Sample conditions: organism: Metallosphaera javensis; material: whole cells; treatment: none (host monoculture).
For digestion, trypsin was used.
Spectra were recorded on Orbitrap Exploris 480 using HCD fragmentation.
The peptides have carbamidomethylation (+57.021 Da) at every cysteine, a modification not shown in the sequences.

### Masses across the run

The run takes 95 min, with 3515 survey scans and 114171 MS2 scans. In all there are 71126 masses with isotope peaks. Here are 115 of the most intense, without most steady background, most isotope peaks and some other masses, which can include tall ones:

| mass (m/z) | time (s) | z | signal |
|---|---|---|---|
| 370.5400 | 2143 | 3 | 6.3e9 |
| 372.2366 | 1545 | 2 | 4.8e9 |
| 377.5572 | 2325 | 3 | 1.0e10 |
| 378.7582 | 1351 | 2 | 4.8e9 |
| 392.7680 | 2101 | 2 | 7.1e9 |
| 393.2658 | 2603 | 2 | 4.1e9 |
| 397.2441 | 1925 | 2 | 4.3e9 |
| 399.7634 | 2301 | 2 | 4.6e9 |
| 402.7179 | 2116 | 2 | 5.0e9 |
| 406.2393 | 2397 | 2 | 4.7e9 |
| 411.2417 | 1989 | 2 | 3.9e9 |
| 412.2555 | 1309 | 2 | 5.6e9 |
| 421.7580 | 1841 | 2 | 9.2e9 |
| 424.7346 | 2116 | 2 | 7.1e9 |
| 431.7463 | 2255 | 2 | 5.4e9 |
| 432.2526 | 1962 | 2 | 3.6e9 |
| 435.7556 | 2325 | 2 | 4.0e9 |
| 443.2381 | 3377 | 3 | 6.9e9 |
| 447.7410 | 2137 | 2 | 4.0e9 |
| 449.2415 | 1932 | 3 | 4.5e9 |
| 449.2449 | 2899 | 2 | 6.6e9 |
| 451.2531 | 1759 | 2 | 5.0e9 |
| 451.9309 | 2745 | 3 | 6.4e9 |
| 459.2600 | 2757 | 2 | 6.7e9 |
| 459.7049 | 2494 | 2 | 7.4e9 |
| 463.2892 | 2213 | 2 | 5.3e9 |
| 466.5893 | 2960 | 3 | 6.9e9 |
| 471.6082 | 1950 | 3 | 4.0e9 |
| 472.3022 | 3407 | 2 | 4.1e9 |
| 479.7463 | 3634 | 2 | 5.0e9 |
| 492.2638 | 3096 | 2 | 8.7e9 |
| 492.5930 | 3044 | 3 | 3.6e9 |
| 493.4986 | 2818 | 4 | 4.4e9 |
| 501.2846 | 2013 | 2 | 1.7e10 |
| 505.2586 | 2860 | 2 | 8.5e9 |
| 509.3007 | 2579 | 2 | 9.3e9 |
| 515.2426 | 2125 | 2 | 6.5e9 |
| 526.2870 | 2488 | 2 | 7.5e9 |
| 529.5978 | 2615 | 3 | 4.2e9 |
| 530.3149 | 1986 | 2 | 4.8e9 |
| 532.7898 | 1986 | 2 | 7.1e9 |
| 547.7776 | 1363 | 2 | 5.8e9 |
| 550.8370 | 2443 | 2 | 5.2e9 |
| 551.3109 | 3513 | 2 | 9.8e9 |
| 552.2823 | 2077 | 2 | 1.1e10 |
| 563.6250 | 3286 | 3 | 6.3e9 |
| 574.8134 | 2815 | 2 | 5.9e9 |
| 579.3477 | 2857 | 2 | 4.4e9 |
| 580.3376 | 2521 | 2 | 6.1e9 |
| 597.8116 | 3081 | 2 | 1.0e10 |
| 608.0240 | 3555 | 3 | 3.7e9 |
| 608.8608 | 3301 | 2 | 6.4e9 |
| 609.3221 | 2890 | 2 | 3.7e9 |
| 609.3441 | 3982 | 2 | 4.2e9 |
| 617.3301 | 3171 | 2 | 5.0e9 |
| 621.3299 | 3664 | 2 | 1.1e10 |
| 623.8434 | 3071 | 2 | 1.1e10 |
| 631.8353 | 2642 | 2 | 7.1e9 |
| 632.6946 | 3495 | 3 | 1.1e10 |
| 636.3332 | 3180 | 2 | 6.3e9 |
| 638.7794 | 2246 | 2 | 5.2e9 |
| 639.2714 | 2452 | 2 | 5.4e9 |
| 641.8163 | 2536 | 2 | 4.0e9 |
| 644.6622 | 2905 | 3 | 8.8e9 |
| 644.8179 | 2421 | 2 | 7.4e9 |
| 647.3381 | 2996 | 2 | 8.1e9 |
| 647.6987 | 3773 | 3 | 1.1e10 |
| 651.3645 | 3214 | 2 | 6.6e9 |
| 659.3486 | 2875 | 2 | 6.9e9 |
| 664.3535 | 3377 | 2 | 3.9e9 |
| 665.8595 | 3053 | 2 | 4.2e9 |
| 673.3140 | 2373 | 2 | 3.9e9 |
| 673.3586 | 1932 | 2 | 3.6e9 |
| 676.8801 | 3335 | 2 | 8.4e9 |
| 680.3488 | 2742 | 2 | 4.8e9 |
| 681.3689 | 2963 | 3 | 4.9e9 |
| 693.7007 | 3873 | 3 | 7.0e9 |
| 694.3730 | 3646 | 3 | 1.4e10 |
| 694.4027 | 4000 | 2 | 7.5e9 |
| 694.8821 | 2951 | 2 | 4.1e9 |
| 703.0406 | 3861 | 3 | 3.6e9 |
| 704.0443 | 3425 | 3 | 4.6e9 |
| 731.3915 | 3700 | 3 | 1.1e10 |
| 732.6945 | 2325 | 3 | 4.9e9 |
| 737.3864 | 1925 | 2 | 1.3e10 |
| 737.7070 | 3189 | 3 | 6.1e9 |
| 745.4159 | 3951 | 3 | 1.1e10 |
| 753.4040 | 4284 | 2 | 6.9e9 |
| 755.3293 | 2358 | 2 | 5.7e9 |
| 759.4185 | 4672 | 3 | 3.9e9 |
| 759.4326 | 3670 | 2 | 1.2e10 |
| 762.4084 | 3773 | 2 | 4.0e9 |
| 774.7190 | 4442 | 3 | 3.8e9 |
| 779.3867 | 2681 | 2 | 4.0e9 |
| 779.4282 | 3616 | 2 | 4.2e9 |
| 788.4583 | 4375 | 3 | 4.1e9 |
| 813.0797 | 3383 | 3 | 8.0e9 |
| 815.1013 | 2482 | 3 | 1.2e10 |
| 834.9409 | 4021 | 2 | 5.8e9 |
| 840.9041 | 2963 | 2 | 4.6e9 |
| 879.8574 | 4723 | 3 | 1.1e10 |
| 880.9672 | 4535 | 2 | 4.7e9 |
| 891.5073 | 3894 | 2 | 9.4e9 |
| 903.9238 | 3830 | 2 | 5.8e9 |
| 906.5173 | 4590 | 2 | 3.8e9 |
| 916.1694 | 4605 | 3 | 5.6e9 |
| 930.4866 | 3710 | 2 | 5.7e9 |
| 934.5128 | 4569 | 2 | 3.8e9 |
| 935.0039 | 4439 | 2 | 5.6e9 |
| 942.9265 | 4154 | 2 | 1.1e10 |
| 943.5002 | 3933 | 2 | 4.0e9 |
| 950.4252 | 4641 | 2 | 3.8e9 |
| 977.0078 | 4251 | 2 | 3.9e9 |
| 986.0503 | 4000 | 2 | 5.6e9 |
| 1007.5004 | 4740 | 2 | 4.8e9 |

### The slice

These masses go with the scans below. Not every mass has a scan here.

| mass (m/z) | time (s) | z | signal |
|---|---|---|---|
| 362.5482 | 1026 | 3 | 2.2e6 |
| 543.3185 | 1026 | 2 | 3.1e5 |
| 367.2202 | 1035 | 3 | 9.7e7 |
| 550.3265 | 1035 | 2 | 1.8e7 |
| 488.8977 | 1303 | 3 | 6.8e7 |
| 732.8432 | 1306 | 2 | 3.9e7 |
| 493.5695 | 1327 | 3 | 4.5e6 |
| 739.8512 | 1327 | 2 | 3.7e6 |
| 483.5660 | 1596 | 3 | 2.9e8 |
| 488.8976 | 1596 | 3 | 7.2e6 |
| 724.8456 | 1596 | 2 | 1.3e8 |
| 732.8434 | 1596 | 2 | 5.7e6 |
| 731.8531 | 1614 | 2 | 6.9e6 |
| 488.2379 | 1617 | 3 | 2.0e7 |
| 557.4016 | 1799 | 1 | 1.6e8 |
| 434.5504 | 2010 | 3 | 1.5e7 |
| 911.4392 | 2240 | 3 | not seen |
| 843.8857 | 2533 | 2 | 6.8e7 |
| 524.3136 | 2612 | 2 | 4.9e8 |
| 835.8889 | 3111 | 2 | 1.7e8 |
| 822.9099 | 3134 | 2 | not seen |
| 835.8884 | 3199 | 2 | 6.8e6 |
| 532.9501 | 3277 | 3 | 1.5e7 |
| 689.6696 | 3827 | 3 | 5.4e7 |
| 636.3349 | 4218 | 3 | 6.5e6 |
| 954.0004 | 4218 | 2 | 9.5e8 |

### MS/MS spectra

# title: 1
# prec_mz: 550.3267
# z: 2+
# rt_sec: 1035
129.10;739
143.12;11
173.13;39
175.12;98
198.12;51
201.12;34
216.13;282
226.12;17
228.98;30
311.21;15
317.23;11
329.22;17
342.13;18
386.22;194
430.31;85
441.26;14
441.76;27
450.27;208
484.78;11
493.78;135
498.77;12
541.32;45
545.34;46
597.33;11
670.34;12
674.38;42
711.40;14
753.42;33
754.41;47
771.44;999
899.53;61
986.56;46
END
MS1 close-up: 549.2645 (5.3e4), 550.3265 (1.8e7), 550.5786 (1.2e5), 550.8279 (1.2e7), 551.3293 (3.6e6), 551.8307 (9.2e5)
Interpreted peaks:
mz,ion
175.12,y1
317.23,y2
430.31,y3
545.34,y4
674.38,y5
771.44,y6
386.22,y6(2+)
899.53,y7
450.27,y7(2+)
986.56,y8
493.78,y8(2+)
201.12,b2
329.22,b3
670.34,b6
753.42,y6-H2O
754.41,y6-NH3
441.26,y7-H2O(2+)
441.76,y7-NH3(2+)
484.78,y8-H2O(2+)
311.21,b3-H2O
173.13,a2
541.32,precursor-H2O(2+)
198.12,internal-SK-H2O
216.13,internal-SK
342.13,internal-PED
597.33,internal-PEDIK[+14.0157]
Candidate: LSKPEDIK[+14.0157]R
Probability: 0.90

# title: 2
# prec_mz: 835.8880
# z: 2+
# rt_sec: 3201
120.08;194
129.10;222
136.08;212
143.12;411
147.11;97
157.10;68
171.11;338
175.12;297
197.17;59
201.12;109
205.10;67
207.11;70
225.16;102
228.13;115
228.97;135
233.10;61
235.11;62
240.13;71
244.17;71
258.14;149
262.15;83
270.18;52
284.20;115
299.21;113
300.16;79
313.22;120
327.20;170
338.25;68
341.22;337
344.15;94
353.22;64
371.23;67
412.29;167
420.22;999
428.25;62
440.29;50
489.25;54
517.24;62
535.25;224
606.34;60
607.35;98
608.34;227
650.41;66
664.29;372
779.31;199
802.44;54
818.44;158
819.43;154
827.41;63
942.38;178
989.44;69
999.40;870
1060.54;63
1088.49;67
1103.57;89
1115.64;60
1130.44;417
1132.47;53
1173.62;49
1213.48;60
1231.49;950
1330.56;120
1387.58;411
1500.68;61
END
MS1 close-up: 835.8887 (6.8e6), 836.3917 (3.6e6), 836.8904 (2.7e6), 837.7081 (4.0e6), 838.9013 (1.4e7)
Interpreted peaks:
mz,ion
175.12,y1
262.15,y2
420.22,y4
535.25,y5
664.29,y6
779.31,y7
942.38,y8
999.40,y9
1130.44,y10
1231.49,y11
1330.56,y12
1387.58,y13
1500.68,y14
171.11,b2
284.20,b3
341.22,b4
440.29,b5
517.24,y5-H2O
1213.48,y11-H2O
143.12,a2
313.22,a4
412.29,a5
129.10,internal-GV-CO
157.10,internal-GV
201.12,internal-VT
205.10,internal-TM-CO
233.10,internal-TM
240.13,internal-GVT-H2O
258.14,internal-GVT
270.18,internal-IGV
371.23,internal-IGVT
136.08,Imm-Y
Candidate: GIIGVTMGYDEDSASR
Probability: 0.99

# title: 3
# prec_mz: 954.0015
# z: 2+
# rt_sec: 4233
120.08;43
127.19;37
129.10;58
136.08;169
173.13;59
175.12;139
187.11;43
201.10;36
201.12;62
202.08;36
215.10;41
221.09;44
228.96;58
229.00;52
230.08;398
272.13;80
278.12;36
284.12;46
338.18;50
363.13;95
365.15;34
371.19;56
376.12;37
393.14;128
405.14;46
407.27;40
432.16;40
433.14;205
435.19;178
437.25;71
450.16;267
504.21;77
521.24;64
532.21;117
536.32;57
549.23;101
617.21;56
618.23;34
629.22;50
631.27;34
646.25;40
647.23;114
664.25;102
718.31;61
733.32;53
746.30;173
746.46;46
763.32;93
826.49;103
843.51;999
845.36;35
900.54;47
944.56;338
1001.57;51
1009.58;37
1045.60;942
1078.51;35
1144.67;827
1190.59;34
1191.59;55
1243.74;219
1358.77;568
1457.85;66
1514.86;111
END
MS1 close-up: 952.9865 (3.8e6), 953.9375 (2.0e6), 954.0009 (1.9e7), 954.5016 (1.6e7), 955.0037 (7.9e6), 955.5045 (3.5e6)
Interpreted peaks:
mz,ion
175.12,y1
338.18,y2
437.25,y3
536.32,y4
746.46,y6
843.51,y7
944.56,y8
1045.60,y9
1144.67,y10
1243.74,y11
1358.77,y12
1457.85,y13
1514.86,y14
230.08,b2
393.14,b3
450.16,b4
549.23,b5
664.25,b6
763.32,b7
826.49,y7-NH3
376.12,b3-NH3
432.16,b4-H2O
433.14,b4-NH3
532.21,b5-NH3
646.25,b6-H2O
647.23,b6-NH3
746.30,b7-NH3
845.36,b8-NH3
202.08,a2
365.15,a3
521.24,a5
173.13,internal-VT-CO
187.11,internal-VD-CO
201.12,internal-VT
215.10,internal-VD
221.09,internal-YG
272.13,internal-GVD
278.12,internal-NY
371.19,internal-GVDV
407.27,internal-PPIV
435.19,internal-YGVD
136.08,Imm-Y
Candidate: DNYGVDVVTTPPIVVYR
Probability: 0.98

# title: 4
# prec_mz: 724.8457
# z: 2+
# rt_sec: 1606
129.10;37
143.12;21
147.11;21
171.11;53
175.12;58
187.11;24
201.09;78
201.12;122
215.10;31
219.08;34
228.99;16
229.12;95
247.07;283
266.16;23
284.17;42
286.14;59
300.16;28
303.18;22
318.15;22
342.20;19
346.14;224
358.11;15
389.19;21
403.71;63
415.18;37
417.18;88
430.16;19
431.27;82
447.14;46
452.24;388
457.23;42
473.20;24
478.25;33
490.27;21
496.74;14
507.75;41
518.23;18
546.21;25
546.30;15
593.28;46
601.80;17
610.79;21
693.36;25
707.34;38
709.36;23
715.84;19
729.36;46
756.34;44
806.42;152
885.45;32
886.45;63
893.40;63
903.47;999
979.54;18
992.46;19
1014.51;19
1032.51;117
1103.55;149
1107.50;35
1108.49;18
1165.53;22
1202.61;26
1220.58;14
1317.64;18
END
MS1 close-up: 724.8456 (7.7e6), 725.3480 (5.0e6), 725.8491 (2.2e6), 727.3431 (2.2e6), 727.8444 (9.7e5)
Interpreted peaks:
mz,ion
175.12,y1
431.27,y3
546.30,y4
709.36,y5
806.42,y6
403.71,y6(2+)
903.47,y7
452.24,y7(2+)
1032.51,y8
1103.55,y9
1202.61,y10
1317.64,y11
247.07,b2
346.14,b3
417.18,b4
885.45,y7-H2O
886.45,y7-NH3
1014.51,y8-H2O
507.75,y8-H2O(2+)
219.08,a2
318.15,a3
389.19,a4
715.84,precursor-H2O(2+)
143.12,internal-VA-CO
171.11,internal-VA
187.11,internal-DV-CO
201.09,internal-AE
215.10,internal-DV
286.14,internal-DVA
300.16,internal-VAE
415.18,internal-DVAE
473.20,internal-PPYD
729.36,internal-PPYDQK
Candidate: MDVAEPPYDQKR
Probability: 0.99

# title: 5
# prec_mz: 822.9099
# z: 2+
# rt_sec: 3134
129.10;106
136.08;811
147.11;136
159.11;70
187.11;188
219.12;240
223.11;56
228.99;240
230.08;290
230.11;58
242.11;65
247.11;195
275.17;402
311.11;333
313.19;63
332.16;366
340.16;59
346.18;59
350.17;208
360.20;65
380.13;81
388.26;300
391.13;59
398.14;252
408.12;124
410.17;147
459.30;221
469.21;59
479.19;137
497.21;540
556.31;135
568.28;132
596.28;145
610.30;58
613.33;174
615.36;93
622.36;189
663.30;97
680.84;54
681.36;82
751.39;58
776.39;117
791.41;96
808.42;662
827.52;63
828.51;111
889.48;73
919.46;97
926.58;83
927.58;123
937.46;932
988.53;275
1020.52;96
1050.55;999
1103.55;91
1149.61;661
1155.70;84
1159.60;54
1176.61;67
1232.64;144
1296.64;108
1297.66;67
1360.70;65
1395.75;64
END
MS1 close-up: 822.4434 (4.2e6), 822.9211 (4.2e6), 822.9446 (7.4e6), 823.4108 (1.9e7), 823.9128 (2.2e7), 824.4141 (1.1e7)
Interpreted peaks: nothing assigned
Candidate: unassigned

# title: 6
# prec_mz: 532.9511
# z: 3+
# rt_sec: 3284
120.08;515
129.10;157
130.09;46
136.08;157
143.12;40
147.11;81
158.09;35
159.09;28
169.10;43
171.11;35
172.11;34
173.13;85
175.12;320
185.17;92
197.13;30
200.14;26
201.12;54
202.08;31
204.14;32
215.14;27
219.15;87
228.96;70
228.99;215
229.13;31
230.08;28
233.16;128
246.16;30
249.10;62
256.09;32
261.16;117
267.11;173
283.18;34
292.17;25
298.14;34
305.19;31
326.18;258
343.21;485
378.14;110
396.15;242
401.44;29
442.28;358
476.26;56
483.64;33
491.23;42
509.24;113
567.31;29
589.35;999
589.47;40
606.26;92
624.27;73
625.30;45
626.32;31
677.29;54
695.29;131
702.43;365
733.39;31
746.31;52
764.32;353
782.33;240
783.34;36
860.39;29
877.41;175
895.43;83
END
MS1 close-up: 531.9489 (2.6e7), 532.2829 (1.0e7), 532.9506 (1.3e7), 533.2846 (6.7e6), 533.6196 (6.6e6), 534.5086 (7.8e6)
Interpreted peaks:
mz,ion
175.12,y1
246.16,y2
343.21,y3
172.11,y3(2+)
442.28,y4
589.35,y5
702.43,y6
267.11,b2
396.15,b3
509.24,b4
624.27,b5
695.29,b6
782.33,b7
895.43,b8
158.09,y1-NH3
229.13,y2-NH3
326.18,y3-NH3
249.10,b2-H2O
378.14,b3-H2O
491.23,b4-H2O
606.26,b5-H2O
677.29,b6-H2O
764.32,b7-H2O
877.41,b8-H2O
169.10,internal-PA
173.13,internal-SI-CO
197.13,internal-VP
201.12,internal-SI
233.16,internal-IF-CO
261.16,internal-IF
120.08,Imm-F
Candidate: EHEIDASIIFVPAR
Probability: 0.99

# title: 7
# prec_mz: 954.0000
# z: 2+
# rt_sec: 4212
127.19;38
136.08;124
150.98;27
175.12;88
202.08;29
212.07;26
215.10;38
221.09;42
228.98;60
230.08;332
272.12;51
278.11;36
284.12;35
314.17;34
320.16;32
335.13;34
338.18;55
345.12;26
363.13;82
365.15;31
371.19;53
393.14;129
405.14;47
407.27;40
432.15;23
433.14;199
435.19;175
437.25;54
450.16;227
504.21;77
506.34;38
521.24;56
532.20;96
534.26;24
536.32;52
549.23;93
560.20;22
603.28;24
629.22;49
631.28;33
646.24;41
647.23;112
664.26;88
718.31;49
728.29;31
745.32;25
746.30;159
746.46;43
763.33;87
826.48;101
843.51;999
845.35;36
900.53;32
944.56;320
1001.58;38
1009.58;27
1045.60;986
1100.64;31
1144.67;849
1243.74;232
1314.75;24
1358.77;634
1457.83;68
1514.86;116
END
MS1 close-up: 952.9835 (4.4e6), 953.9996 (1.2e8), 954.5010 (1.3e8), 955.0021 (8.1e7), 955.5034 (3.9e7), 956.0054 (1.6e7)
The same precursor as scan 3 and at about the same time. Recurring here: that scan's y7, y8, y9, y10, y11, y12, y13 and y14.
Interpreted peaks:
mz,ion
175.12,y1
338.18,y2
437.25,y3
536.32,y4
746.46,y6
843.51,y7
944.56,y8
1045.60,y9
1144.67,y10
1243.74,y11
1358.77,y12
1457.83,y13
1514.86,y14
230.08,b2
393.14,b3
450.16,b4
549.23,b5
664.26,b6
763.33,b7
826.48,y7-NH3
212.07,b2-H2O
432.15,b4-H2O
433.14,b4-NH3
532.20,b5-NH3
646.24,b6-H2O
647.23,b6-NH3
745.32,b7-H2O
746.30,b7-NH3
202.08,a2
365.15,a3
521.24,a5
215.10,internal-VD
221.09,internal-YG
272.12,internal-GVD
278.11,internal-NY
314.17,internal-VDV
320.16,internal-YGV
335.13,internal-NYG
371.19,internal-GVDV
407.27,internal-PPIV
435.19,internal-YGVD
506.34,internal-PPIVV
136.08,Imm-Y
Candidate: DNYGVDVVTTPPIVVYR
Probability: 0.99

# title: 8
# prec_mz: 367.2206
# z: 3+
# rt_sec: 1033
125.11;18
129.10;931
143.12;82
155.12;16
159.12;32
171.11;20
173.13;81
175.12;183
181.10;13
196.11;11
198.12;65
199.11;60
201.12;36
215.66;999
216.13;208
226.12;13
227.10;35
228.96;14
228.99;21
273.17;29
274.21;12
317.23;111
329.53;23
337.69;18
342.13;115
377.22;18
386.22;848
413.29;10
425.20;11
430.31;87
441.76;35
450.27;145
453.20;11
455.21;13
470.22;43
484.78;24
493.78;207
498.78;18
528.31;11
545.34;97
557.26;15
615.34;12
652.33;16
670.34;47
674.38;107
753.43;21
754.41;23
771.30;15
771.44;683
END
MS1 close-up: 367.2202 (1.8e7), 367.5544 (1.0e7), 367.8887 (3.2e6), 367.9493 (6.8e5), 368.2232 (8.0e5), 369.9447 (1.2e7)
Same neutral mass as scan 1, in a different charge state and at about the same time. The peaks in common include scan 1's y2, y3, y4, y5, y6, y6(2+), y7(2+) and y8(2+).
Interpreted peaks:
mz,ion
175.12,y1
317.23,y2
159.12,y2(2+)
430.31,y3
215.66,y3(2+)
545.34,y4
273.17,y4(2+)
674.38,y5
337.69,y5(2+)
771.44,y6
386.22,y6(2+)
450.27,y7(2+)
493.78,y8(2+)
329.53,y8(3+)
201.12,b2
670.34,b6
413.29,y3-NH3
528.31,y4-NH3
753.43,y6-H2O
754.41,y6-NH3
377.22,y6-H2O(2+)
441.76,y7-NH3(2+)
484.78,y8-H2O(2+)
652.33,b6-H2O
173.13,a2
198.12,internal-SK-H2O
199.11,internal-PE-CO
216.13,internal-SK
227.10,internal-PE
342.13,internal-PED
455.21,internal-PEDI
470.22,internal-KPED
Candidate: LSKPEDIK[+14.0157]R
Probability: 0.90

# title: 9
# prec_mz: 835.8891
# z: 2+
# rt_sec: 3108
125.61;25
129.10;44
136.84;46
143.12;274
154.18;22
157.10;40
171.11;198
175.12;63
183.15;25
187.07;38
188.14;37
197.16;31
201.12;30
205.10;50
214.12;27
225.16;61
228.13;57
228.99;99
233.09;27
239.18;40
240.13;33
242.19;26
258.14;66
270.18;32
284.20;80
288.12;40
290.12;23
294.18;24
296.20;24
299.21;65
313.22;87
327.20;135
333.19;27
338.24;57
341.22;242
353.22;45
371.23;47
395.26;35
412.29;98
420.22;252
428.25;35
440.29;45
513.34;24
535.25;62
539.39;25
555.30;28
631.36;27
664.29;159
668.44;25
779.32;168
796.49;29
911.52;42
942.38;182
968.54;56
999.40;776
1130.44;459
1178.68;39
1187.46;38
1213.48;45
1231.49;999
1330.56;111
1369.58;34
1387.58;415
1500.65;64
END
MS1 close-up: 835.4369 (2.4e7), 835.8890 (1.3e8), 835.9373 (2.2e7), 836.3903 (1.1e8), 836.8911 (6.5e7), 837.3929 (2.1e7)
Same precursor as scan 2, but 2 min earlier. Shared peaks include that scan's y6, y7, y8, y9, y10, y11, y12 and y13.
Interpreted peaks:
mz,ion
175.12,y1
333.19,y3
420.22,y4
535.25,y5
664.29,y6
779.32,y7
942.38,y8
999.40,y9
1130.44,y10
1231.49,y11
1330.56,y12
1387.58,y13
171.11,b2
284.20,b3
341.22,b4
440.29,b5
1213.48,y11-H2O
1369.58,y13-H2O
143.12,a2
313.22,a4
412.29,a5
129.10,internal-GV-CO
157.10,internal-GV
201.12,internal-VT
205.10,internal-TM-CO
233.09,internal-TM
240.13,internal-GVT-H2O
258.14,internal-GVT
270.18,internal-IGV
290.12,internal-TMG
371.23,internal-IGVT
Candidate: GIIGVTMGYDEDSASR
Probability: 0.99

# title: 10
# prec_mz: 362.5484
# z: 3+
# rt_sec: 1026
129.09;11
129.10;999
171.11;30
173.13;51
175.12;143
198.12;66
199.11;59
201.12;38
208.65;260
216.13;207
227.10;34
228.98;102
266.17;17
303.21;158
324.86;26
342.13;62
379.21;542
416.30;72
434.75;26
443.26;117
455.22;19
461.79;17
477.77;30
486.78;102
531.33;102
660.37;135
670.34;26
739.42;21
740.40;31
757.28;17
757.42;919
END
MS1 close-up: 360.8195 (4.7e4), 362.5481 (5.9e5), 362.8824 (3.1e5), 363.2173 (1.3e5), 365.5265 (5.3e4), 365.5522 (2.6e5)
Compared with scan 1, this peptide measures about 14.02 Da lighter. Shared peaks include scan 1's b2, b6 and y1. Moved by the same mass: scan 1's y2 to 303.21, y3 to 416.30, y4 to 531.33, y5 to 660.37, y6 to 757.42.
Interpreted peaks:
mz,ion
175.12,y1
303.21,y2
416.30,y3
208.65,y3(2+)
531.33,y4
266.17,y4(2+)
660.37,y5
757.42,y6
379.21,y6(2+)
443.26,y7(2+)
486.78,y8(2+)
324.86,y8(3+)
201.12,b2
670.34,b6
434.75,y7-NH3(2+)
477.77,y8-H2O(2+)
173.13,a2
198.12,internal-SK-H2O
199.11,internal-PE-CO
216.13,internal-SK
227.10,internal-PE
342.13,internal-PED
455.22,internal-PEDI
Candidate: LSKPEDIKR
Probability: 0.99

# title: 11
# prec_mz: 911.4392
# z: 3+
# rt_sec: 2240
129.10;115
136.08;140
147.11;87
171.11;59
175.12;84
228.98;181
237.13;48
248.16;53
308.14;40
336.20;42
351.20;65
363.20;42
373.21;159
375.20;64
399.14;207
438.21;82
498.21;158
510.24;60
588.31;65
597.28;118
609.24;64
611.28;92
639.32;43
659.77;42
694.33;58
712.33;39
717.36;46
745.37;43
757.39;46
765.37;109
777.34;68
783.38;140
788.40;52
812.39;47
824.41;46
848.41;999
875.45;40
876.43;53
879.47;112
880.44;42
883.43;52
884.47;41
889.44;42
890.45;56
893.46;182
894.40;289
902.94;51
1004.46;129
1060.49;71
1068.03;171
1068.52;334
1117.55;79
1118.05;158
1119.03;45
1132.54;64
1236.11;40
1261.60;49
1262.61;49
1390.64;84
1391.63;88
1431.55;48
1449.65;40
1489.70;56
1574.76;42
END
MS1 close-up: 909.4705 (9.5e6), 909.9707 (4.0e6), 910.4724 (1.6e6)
Interpreted peaks:
mz,ion
175.12,y1
375.20,y3
717.36,y6
788.40,y7
889.44,y8
1004.46,y9
1132.54,y10
1261.60,y11
1390.64,y12
1489.70,y13
745.37,y13(2+)
883.43,y15(2+)
1068.03,y19(2+)
1117.55,y20(2+)
399.14,b3
498.21,b4
597.28,b5
694.33,b6
902.94,y16-H2O(2+)
336.20,internal-HVV
136.08,Imm-Y
890.45,y8 isotope
1118.05,y20(2+) isotope
1262.61,y11 isotope
1391.63,y12 isotope
Candidate: TCHVVPSQGYLVEEKDTANLDAER selected as M+1
Probability: 0.99

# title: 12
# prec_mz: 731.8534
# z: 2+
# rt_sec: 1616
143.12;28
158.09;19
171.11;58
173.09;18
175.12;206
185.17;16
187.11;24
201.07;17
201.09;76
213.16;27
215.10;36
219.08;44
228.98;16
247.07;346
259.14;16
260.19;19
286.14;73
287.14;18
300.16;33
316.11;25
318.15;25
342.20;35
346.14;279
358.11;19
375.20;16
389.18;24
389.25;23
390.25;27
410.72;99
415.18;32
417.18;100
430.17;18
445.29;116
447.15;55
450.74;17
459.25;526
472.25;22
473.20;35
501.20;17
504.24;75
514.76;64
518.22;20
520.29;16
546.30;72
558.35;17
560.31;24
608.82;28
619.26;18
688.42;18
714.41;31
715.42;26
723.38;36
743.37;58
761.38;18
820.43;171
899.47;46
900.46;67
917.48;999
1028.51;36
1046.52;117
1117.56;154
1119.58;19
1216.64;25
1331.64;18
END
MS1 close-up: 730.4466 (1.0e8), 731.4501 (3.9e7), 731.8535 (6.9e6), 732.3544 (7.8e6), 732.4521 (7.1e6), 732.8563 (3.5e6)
Against scan 4, this peptide measures about 14.02 Da heavier. Recurring here: that scan's b2, b3, b4 and y1. Moved by the same mass, divided by the ion's charge: scan 4's y3 to 445.29, y4 to 560.31, y5 to 723.38, y6 to 820.43, y6(2+) to 410.72.
Interpreted peaks:
mz,ion
175.12,y1
445.29,y3
560.31,y4
723.38,y5
820.43,y6
410.72,y6(2+)
917.48,y7
459.25,y7(2+)
1046.52,y8
1117.56,y9
1216.64,y10
608.82,y10(2+)
247.07,b2
346.14,b3
417.18,b4
158.09,y1-NH3
899.47,y7-H2O
900.46,y7-NH3
1028.51,y8-H2O
514.76,y8-H2O(2+)
219.08,a2
318.15,a3
389.18,a4
143.12,internal-VA-CO
171.11,internal-VA
173.09,internal-AE-CO
187.11,internal-DV-CO
201.09,internal-AE
215.10,internal-DV
286.14,internal-DVA
300.16,internal-VAE
415.18,internal-DVAE
473.20,internal-PPYD
743.37,internal-PPYDQK[+14.0157]
Candidate: MDVAEPPYDQK[+14.0157]R
Probability: 0.85

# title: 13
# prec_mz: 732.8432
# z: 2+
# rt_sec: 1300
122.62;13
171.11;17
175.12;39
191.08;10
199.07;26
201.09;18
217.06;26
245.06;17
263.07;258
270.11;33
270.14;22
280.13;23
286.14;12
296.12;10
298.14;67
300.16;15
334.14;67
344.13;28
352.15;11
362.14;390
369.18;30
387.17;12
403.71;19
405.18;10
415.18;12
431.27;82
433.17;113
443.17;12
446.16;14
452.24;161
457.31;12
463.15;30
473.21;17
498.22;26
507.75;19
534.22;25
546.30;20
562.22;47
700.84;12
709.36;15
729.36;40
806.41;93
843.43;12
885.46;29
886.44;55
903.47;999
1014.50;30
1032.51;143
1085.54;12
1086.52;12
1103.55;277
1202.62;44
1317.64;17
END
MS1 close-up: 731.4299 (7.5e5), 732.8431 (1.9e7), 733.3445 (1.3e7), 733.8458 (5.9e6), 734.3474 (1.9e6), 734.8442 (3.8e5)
Relative to scan 4, the neutral mass is about 16.00 Da heavier. The peaks in common include that scan's y6, y6(2+), y7, y7(2+), y8, y9, y10 and y11. Shifted by that mass: that scan's b2 to 263.07, b3 to 362.14, b4 to 433.17.
Interpreted peaks:
mz,ion
175.12,y1
431.27,y3
546.30,y4
709.36,y5
806.41,y6
403.71,y6(2+)
903.47,y7
452.24,y7(2+)
1032.51,y8
1103.55,y9
1202.62,y10
1317.64,y11
263.07,b2
362.14,b3
433.17,b4
562.22,b5
885.46,y7-H2O
886.44,y7-NH3
1014.50,y8-H2O
507.75,y8-H2O(2+)
1085.54,y9-H2O
1086.52,y9-NH3
199.07,b2-CH4SO
245.06,b2-H2O
298.14,b3-CH4SO
344.13,b3-H2O
369.18,b4-CH4SO
498.22,b5-CH4SO
334.14,a3
405.18,a4
700.84,precursor-CH4SO(2+)
171.11,internal-VA
201.09,internal-AE
286.14,internal-DVA
300.16,internal-VAE
473.21,internal-PPYD
729.36,internal-PPYDQK
Candidate: M[+15.9949]DVAEPPYDQKR
Probability: 0.99

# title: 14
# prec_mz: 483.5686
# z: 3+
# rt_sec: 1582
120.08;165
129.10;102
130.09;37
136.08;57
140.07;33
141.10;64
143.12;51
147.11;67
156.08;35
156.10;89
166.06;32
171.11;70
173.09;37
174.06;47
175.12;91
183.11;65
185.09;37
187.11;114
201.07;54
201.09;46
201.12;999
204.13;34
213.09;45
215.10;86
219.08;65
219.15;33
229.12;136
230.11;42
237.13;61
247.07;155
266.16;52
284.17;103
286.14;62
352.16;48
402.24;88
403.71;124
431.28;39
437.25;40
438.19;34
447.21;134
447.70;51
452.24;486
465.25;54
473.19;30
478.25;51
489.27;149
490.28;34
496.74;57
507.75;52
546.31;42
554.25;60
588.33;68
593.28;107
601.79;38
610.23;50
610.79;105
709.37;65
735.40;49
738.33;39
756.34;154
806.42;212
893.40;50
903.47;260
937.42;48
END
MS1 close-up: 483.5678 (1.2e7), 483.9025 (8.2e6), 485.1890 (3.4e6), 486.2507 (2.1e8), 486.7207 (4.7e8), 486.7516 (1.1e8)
The same neutral mass as scan 4, at another charge and at about the same time. Shared peaks include that scan's b2, y1, y3, y5, y6, y6(2+), y7 and y7(2+).
Interpreted peaks:
mz,ion
175.12,y1
431.28,y3
709.37,y5
806.42,y6
403.71,y6(2+)
903.47,y7
452.24,y7(2+)
247.07,b2
507.75,y8-H2O(2+)
219.08,a2
286.14,internal-DVA
136.08,Imm-Y
Candidate: MDVAEPPYDQKR
Probability: 0.90

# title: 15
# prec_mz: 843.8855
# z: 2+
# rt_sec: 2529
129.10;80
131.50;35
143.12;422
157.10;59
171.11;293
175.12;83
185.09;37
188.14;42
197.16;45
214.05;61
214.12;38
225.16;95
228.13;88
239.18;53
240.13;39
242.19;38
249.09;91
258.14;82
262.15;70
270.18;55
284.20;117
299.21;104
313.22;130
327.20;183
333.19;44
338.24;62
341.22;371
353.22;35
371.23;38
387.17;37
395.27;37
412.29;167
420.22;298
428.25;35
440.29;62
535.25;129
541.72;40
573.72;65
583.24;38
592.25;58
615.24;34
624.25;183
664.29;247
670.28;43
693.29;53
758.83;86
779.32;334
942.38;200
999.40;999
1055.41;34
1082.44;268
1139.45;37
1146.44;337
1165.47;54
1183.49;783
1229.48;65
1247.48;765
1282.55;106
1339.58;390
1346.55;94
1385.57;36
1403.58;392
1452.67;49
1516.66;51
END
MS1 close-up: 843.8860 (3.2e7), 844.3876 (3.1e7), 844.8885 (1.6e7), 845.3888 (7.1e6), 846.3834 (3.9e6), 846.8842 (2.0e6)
Against scan 9, this peptide measures about 15.99 Da heavier. Shared peaks include that scan's y1, y3, y4, y5, y6, y7, y8 and y9. Shifted by that mass: that scan's y10 to 1146.44, y11 to 1247.48, y12 to 1346.55, y13 to 1403.58.
Interpreted peaks:
mz,ion
175.12,y1
262.15,y2
333.19,y3
420.22,y4
535.25,y5
664.29,y6
779.32,y7
942.38,y8
999.40,y9
1146.44,y10
573.72,y10(2+)
1247.48,y11
624.25,y11(2+)
1346.55,y12
1403.58,y13
1516.66,y14
758.83,y14(2+)
171.11,b2
284.20,b3
341.22,b4
440.29,b5
1082.44,y10-CH4SO
541.72,y10-CH4SO(2+)
1183.49,y11-CH4SO
1229.48,y11-H2O
592.25,y11-CH4SO(2+)
615.24,y11-H2O(2+)
1282.55,y12-CH4SO
1339.58,y13-CH4SO
1385.57,y13-H2O
693.29,y13-H2O(2+)
1452.67,y14-CH4SO
143.12,a2
313.22,a4
412.29,a5
129.10,internal-GV-CO
157.10,internal-GV
240.13,internal-GVT-H2O
249.09,internal-TM[+15.9949]
258.14,internal-GVT
270.18,internal-IGV
371.23,internal-IGVT
Candidate: GIIGVTM[+15.9949]GYDEDSASR
Probability: 0.99

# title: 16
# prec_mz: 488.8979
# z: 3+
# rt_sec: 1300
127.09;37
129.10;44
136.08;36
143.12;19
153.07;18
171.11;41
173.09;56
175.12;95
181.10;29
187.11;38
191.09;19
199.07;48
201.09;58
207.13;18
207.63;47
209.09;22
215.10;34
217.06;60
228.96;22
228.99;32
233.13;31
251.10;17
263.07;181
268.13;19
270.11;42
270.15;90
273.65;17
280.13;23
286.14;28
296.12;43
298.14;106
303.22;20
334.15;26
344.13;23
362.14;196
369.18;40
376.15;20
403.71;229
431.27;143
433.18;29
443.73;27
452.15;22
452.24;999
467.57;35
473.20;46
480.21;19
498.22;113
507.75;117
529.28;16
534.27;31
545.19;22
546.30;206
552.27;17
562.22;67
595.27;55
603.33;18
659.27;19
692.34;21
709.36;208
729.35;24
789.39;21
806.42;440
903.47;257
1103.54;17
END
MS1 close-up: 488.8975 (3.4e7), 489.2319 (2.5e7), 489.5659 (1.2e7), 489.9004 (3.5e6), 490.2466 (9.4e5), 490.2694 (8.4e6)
The same neutral mass as scan 13, at another charge and at about the same time. The peaks in common include scan 13's y3, y4, y5, y6, y6(2+), y7, y7(2+) and y9.
Interpreted peaks:
mz,ion
175.12,y1
303.22,y2
431.27,y3
546.30,y4
273.65,y4(2+)
709.36,y5
806.42,y6
403.71,y6(2+)
903.47,y7
452.24,y7(2+)
1103.54,y9
552.27,y9(2+)
263.07,b2
362.14,b3
433.18,b4
562.22,b5
659.27,b6
207.63,y3-NH3(2+)
692.34,y5-NH3
789.39,y6-NH3
443.73,y7-NH3(2+)
507.75,y8-H2O(2+)
199.07,b2-CH4SO
298.14,b3-CH4SO
344.13,b3-H2O
369.18,b4-CH4SO
498.22,b5-CH4SO
595.27,b6-CH4SO
334.15,a3
467.57,precursor-CH4SO(3+)
143.12,internal-VA-CO
171.11,internal-VA
173.09,internal-AE-CO
187.11,internal-DV-CO
201.09,internal-AE
215.10,internal-DV
286.14,internal-DVA
376.15,internal-PYD
473.20,internal-PPYD
729.35,internal-PPYDQK
136.08,Imm-Y
Candidate: M[+15.9949]DVAEPPYDQKR
Probability: 0.99

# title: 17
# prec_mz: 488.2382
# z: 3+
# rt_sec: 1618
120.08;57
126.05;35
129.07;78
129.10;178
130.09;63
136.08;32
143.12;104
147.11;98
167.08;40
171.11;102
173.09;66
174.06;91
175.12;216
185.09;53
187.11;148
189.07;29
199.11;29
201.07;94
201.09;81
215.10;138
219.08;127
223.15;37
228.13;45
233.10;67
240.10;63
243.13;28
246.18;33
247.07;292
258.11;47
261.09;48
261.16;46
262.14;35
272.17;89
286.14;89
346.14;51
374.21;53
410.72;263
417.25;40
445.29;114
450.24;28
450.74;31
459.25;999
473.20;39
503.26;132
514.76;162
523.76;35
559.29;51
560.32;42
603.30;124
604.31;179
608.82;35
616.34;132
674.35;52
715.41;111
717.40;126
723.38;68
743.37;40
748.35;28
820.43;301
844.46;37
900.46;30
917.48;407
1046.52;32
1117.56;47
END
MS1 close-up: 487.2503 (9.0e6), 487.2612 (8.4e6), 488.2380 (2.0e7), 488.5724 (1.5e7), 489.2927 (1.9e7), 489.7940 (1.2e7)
The same neutral mass as scan 12, at another charge and at about the same time. The peaks in common include scan 12's y5, y6, y6(2+), y7, y7(2+), y8, y9 and y10(2+).
Interpreted peaks:
mz,ion
175.12,y1
445.29,y3
223.15,y3(2+)
560.32,y4
723.38,y5
820.43,y6
410.72,y6(2+)
917.48,y7
459.25,y7(2+)
1046.52,y8
523.76,y8(2+)
1117.56,y9
559.29,y9(2+)
608.82,y10(2+)
247.07,b2
346.14,b3
900.46,y7-NH3
450.24,y7-H2O(2+)
514.76,y8-H2O(2+)
219.08,a2
143.12,internal-VA-CO
171.11,internal-VA
173.09,internal-AE-CO
187.11,internal-DV-CO
201.09,internal-AE
215.10,internal-DV
286.14,internal-DVA
743.37,internal-PPYDQK[+14.0157]
136.08,Imm-Y
450.74,y7-H2O(2+) isotope
Candidate: MDVAEPPYDQK[+14.0157]R
Probability: 0.85

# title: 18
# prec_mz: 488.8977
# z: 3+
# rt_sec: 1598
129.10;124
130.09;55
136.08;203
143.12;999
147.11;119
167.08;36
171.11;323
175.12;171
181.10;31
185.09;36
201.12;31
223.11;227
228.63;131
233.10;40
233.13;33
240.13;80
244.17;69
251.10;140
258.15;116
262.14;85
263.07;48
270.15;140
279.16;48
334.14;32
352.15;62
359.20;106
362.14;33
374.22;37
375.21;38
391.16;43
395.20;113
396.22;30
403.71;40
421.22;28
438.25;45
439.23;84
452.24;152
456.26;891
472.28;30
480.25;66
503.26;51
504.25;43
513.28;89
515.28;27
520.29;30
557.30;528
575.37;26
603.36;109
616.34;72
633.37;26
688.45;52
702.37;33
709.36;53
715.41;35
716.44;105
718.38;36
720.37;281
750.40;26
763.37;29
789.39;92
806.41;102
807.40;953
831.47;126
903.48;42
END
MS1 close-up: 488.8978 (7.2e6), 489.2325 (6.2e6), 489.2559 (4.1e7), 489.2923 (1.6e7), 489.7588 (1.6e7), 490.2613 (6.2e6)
The same neutral mass as scan 13, at another charge, but 5 min later. The peaks in common include that scan's b2, b3, y1, y5, y6, y6(2+), y7 and y7(2+).
Interpreted peaks:
mz,ion
175.12,y1
709.36,y5
806.41,y6
403.71,y6(2+)
903.48,y7
452.24,y7(2+)
263.07,b2
362.14,b3
789.39,y6-NH3
395.20,y6-NH3(2+)
334.14,a3
136.08,Imm-Y
Candidate: M[+15.9949]DVAEPPYDQKR
Probability: 0.90
Likely also present: EMVIEAQR/2 at m/z 488.25, with y3 374.22, y4 503.26, y5 616.34, y6 715.41

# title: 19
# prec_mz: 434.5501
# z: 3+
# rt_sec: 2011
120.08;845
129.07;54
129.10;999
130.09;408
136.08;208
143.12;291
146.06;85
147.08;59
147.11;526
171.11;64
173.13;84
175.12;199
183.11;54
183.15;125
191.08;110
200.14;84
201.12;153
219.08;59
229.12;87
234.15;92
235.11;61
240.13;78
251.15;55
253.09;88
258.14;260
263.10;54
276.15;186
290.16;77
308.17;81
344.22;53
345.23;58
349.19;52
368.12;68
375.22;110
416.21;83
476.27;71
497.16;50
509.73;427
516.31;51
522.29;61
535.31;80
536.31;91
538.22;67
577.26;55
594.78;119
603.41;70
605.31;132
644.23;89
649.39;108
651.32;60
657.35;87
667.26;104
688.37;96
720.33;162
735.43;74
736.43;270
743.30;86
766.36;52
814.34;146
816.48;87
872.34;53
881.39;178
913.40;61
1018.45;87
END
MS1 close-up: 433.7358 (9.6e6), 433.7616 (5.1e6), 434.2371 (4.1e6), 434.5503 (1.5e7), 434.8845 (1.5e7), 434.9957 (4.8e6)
Interpreted peaks:
mz,ion
147.11,y1
276.15,y2
375.22,y3
522.29,y4
766.36,y6
881.39,y7
1018.45,y8
509.73,y8(2+)
594.78,y10(2+)
171.11,b2
129.10,y1-H2O
130.09,y1-NH3
258.14,y2-H2O
143.12,a2
651.32,precursor(2+)
201.12,internal-VE-CO
229.12,internal-VE
251.15,internal-IH
253.09,internal-HD
308.17,internal-GIH
368.12,internal-HDD
497.16,internal-HDDE
120.08,Imm-F
Candidate: LGIHDDEFVEK
Probability: 0.99

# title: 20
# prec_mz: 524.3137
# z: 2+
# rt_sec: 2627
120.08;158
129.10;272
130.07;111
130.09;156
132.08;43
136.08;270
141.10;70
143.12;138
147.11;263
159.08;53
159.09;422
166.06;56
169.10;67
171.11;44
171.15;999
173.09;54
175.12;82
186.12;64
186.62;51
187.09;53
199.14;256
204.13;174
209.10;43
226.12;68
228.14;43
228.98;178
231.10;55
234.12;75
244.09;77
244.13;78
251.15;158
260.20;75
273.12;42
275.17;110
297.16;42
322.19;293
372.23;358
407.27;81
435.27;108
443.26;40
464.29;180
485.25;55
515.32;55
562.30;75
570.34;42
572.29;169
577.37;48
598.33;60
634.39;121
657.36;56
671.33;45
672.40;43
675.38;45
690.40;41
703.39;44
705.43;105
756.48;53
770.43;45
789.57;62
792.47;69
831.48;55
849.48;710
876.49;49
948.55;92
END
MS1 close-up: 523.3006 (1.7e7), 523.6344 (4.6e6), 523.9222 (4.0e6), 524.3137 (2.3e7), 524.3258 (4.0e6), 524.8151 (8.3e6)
Interpreted peaks:
mz,ion
147.11,y1
260.20,y2
407.27,y3
464.29,y4
577.37,y5
634.39,y6
705.43,y7
792.47,y8
849.48,y9
948.55,y10
199.14,b2
129.10,y1-H2O
130.09,y1-NH3
831.48,y9-H2O
770.43,b9-H2O
171.15,a2
143.12,internal-GI-CO
159.08,internal-SA
171.11,internal-GI
226.12,internal-VGS-H2O
228.14,internal-GIG
244.13,internal-VGS
273.12,internal-GSAG
120.08,Imm-F
Candidate: VVGSAGIGFIK
Probability: 0.99

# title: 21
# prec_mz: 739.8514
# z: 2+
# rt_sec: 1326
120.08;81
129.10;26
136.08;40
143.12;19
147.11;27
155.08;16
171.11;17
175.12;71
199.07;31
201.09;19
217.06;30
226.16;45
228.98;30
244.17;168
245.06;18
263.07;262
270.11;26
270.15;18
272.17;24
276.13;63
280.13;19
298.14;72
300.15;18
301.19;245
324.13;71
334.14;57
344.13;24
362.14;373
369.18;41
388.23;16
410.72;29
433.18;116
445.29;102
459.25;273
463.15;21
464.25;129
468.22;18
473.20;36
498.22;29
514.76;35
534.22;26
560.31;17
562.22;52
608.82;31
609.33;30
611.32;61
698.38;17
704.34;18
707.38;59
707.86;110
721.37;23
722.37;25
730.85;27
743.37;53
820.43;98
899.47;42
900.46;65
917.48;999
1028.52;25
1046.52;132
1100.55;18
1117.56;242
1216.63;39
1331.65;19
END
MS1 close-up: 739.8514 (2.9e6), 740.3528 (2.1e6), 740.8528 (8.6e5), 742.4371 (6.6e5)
Compared with scan 16, this peptide measures about 14.02 Da heavier. Shared peaks include that scan's b2, b3, b4, b5 and y1. Shifted by that mass, divided by the ion's charge: scan 16's y3 to 445.29, y4 to 560.31, y6 to 820.43, y6(2+) to 410.72, y7 to 917.48.
Interpreted peaks:
mz,ion
175.12,y1
445.29,y3
560.31,y4
820.43,y6
410.72,y6(2+)
917.48,y7
459.25,y7(2+)
1046.52,y8
1117.56,y9
1216.63,y10
608.82,y10(2+)
1331.65,y11
263.07,b2
362.14,b3
433.18,b4
562.22,b5
899.47,y7-H2O
900.46,y7-NH3
1028.52,y8-H2O
514.76,y8-H2O(2+)
1100.55,y9-NH3
199.07,b2-CH4SO
245.06,b2-H2O
298.14,b3-CH4SO
344.13,b3-H2O
369.18,b4-CH4SO
334.14,a3
534.22,a5
143.12,internal-VA-CO
171.11,internal-VA
201.09,internal-AE
300.15,internal-VAE
473.20,internal-PPYD
743.37,internal-PPYDQK[+14.0157]
136.08,Imm-Y
Candidate: M[+15.9949]DVAEPPYDQK[+14.0157]R
Probability: 0.85

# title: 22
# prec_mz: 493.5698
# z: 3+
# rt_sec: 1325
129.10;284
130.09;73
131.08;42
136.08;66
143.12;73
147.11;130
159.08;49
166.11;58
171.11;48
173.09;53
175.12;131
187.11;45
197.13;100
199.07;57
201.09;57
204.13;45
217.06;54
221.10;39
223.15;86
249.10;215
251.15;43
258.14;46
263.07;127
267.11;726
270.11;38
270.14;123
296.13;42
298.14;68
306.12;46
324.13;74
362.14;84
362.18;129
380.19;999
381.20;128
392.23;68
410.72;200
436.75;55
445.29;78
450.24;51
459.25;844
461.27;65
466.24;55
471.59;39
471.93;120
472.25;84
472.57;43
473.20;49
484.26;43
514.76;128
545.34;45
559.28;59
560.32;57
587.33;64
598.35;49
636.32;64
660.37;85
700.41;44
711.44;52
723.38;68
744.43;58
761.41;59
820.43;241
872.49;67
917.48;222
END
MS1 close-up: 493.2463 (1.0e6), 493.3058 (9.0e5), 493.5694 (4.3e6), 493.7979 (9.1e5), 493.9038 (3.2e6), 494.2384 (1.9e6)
The same neutral mass as scan 21, in a different charge state and at about the same time. The peaks in common include scan 21's b3, y1, y3, y4, y6, y6(2+), y7 and y7(2+).
Interpreted peaks:
mz,ion
175.12,y1
445.29,y3
223.15,y3(2+)
560.32,y4
723.38,y5
820.43,y6
410.72,y6(2+)
917.48,y7
459.25,y7(2+)
263.07,b2
362.14,b3
450.24,y7-H2O(2+)
514.76,y8-H2O(2+)
199.07,b2-CH4SO
298.14,b3-CH4SO
473.20,internal-PPYD
136.08,Imm-Y
Candidate: M[+15.9949]DVAEPPYDQK[+14.0157]R
Probability: 0.85

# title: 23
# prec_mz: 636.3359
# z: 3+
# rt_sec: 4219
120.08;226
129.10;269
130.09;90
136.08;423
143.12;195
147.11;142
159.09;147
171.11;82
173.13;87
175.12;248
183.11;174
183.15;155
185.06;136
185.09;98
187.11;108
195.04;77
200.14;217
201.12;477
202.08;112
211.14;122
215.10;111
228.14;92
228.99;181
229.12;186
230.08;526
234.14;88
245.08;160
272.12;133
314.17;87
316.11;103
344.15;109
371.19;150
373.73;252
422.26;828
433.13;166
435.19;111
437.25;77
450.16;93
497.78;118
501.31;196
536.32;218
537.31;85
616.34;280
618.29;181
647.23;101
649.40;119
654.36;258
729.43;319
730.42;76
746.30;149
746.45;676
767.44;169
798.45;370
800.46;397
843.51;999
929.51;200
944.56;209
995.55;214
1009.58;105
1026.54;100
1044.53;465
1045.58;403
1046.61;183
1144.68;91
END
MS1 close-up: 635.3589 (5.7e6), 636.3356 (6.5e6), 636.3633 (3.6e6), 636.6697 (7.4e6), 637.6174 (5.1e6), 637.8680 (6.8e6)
The same neutral mass as scan 7, at another charge and at about the same time. Recurring here: that scan's b4, y1, y3, y4, y6, y7, y8 and y10.
Interpreted peaks:
mz,ion
175.12,y1
437.25,y3
536.32,y4
649.40,y5
746.45,y6
373.73,y6(2+)
843.51,y7
422.26,y7(2+)
944.56,y8
1144.68,y10
729.43,y13(2+)
230.08,b2
450.16,b4
433.13,b4-NH3
647.23,b6-NH3
746.30,b7-NH3
202.08,a2
173.13,internal-VT-CO
183.11,internal-VT-H2O
183.15,internal-PI-CO
187.11,internal-VD-CO
201.12,internal-VT
211.14,internal-PI
215.10,internal-VD
272.12,internal-GVD
314.17,internal-VDV
371.19,internal-GVDV
136.08,Imm-Y
Candidate: DNYGVDVVTTPPIVVYR
Probability: 0.99

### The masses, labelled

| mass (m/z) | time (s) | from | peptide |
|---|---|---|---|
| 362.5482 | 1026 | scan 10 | LSKPEDIKR |
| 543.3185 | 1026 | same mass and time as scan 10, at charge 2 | LSKPEDIKR |
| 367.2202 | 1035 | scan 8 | LSKPEDIK[+14.0157]R |
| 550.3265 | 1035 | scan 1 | LSKPEDIK[+14.0157]R |
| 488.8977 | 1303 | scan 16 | M[+15.9949]DVAEPPYDQKR |
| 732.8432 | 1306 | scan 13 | M[+15.9949]DVAEPPYDQKR |
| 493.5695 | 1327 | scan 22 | M[+15.9949]DVAEPPYDQK[+14.0157]R |
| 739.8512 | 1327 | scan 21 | M[+15.9949]DVAEPPYDQK[+14.0157]R |
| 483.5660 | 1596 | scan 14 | MDVAEPPYDQKR |
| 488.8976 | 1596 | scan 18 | M[+15.9949]DVAEPPYDQKR |
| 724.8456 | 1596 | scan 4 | MDVAEPPYDQKR |
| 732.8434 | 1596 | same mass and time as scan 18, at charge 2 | M[+15.9949]DVAEPPYDQKR |
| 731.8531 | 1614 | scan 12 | MDVAEPPYDQK[+14.0157]R |
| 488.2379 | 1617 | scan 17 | MDVAEPPYDQK[+14.0157]R |
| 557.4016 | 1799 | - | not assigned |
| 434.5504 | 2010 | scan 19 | LGIHDDEFVEK |
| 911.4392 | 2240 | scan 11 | TCHVVPSQGYLVEEKDTANLDAER selected as M+1 |
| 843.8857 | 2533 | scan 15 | GIIGVTM[+15.9949]GYDEDSASR |
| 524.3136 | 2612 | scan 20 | VVGSAGIGFIK |
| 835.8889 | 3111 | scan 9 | GIIGVTMGYDEDSASR |
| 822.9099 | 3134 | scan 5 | not assigned |
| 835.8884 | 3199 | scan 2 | GIIGVTMGYDEDSASR |
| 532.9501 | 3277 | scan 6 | EHEIDASIIFVPAR |
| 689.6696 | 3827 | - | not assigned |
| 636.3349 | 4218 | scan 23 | DNYGVDVVTTPPIVVYR |
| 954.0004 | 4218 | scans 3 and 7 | DNYGVDVVTTPPIVVYR |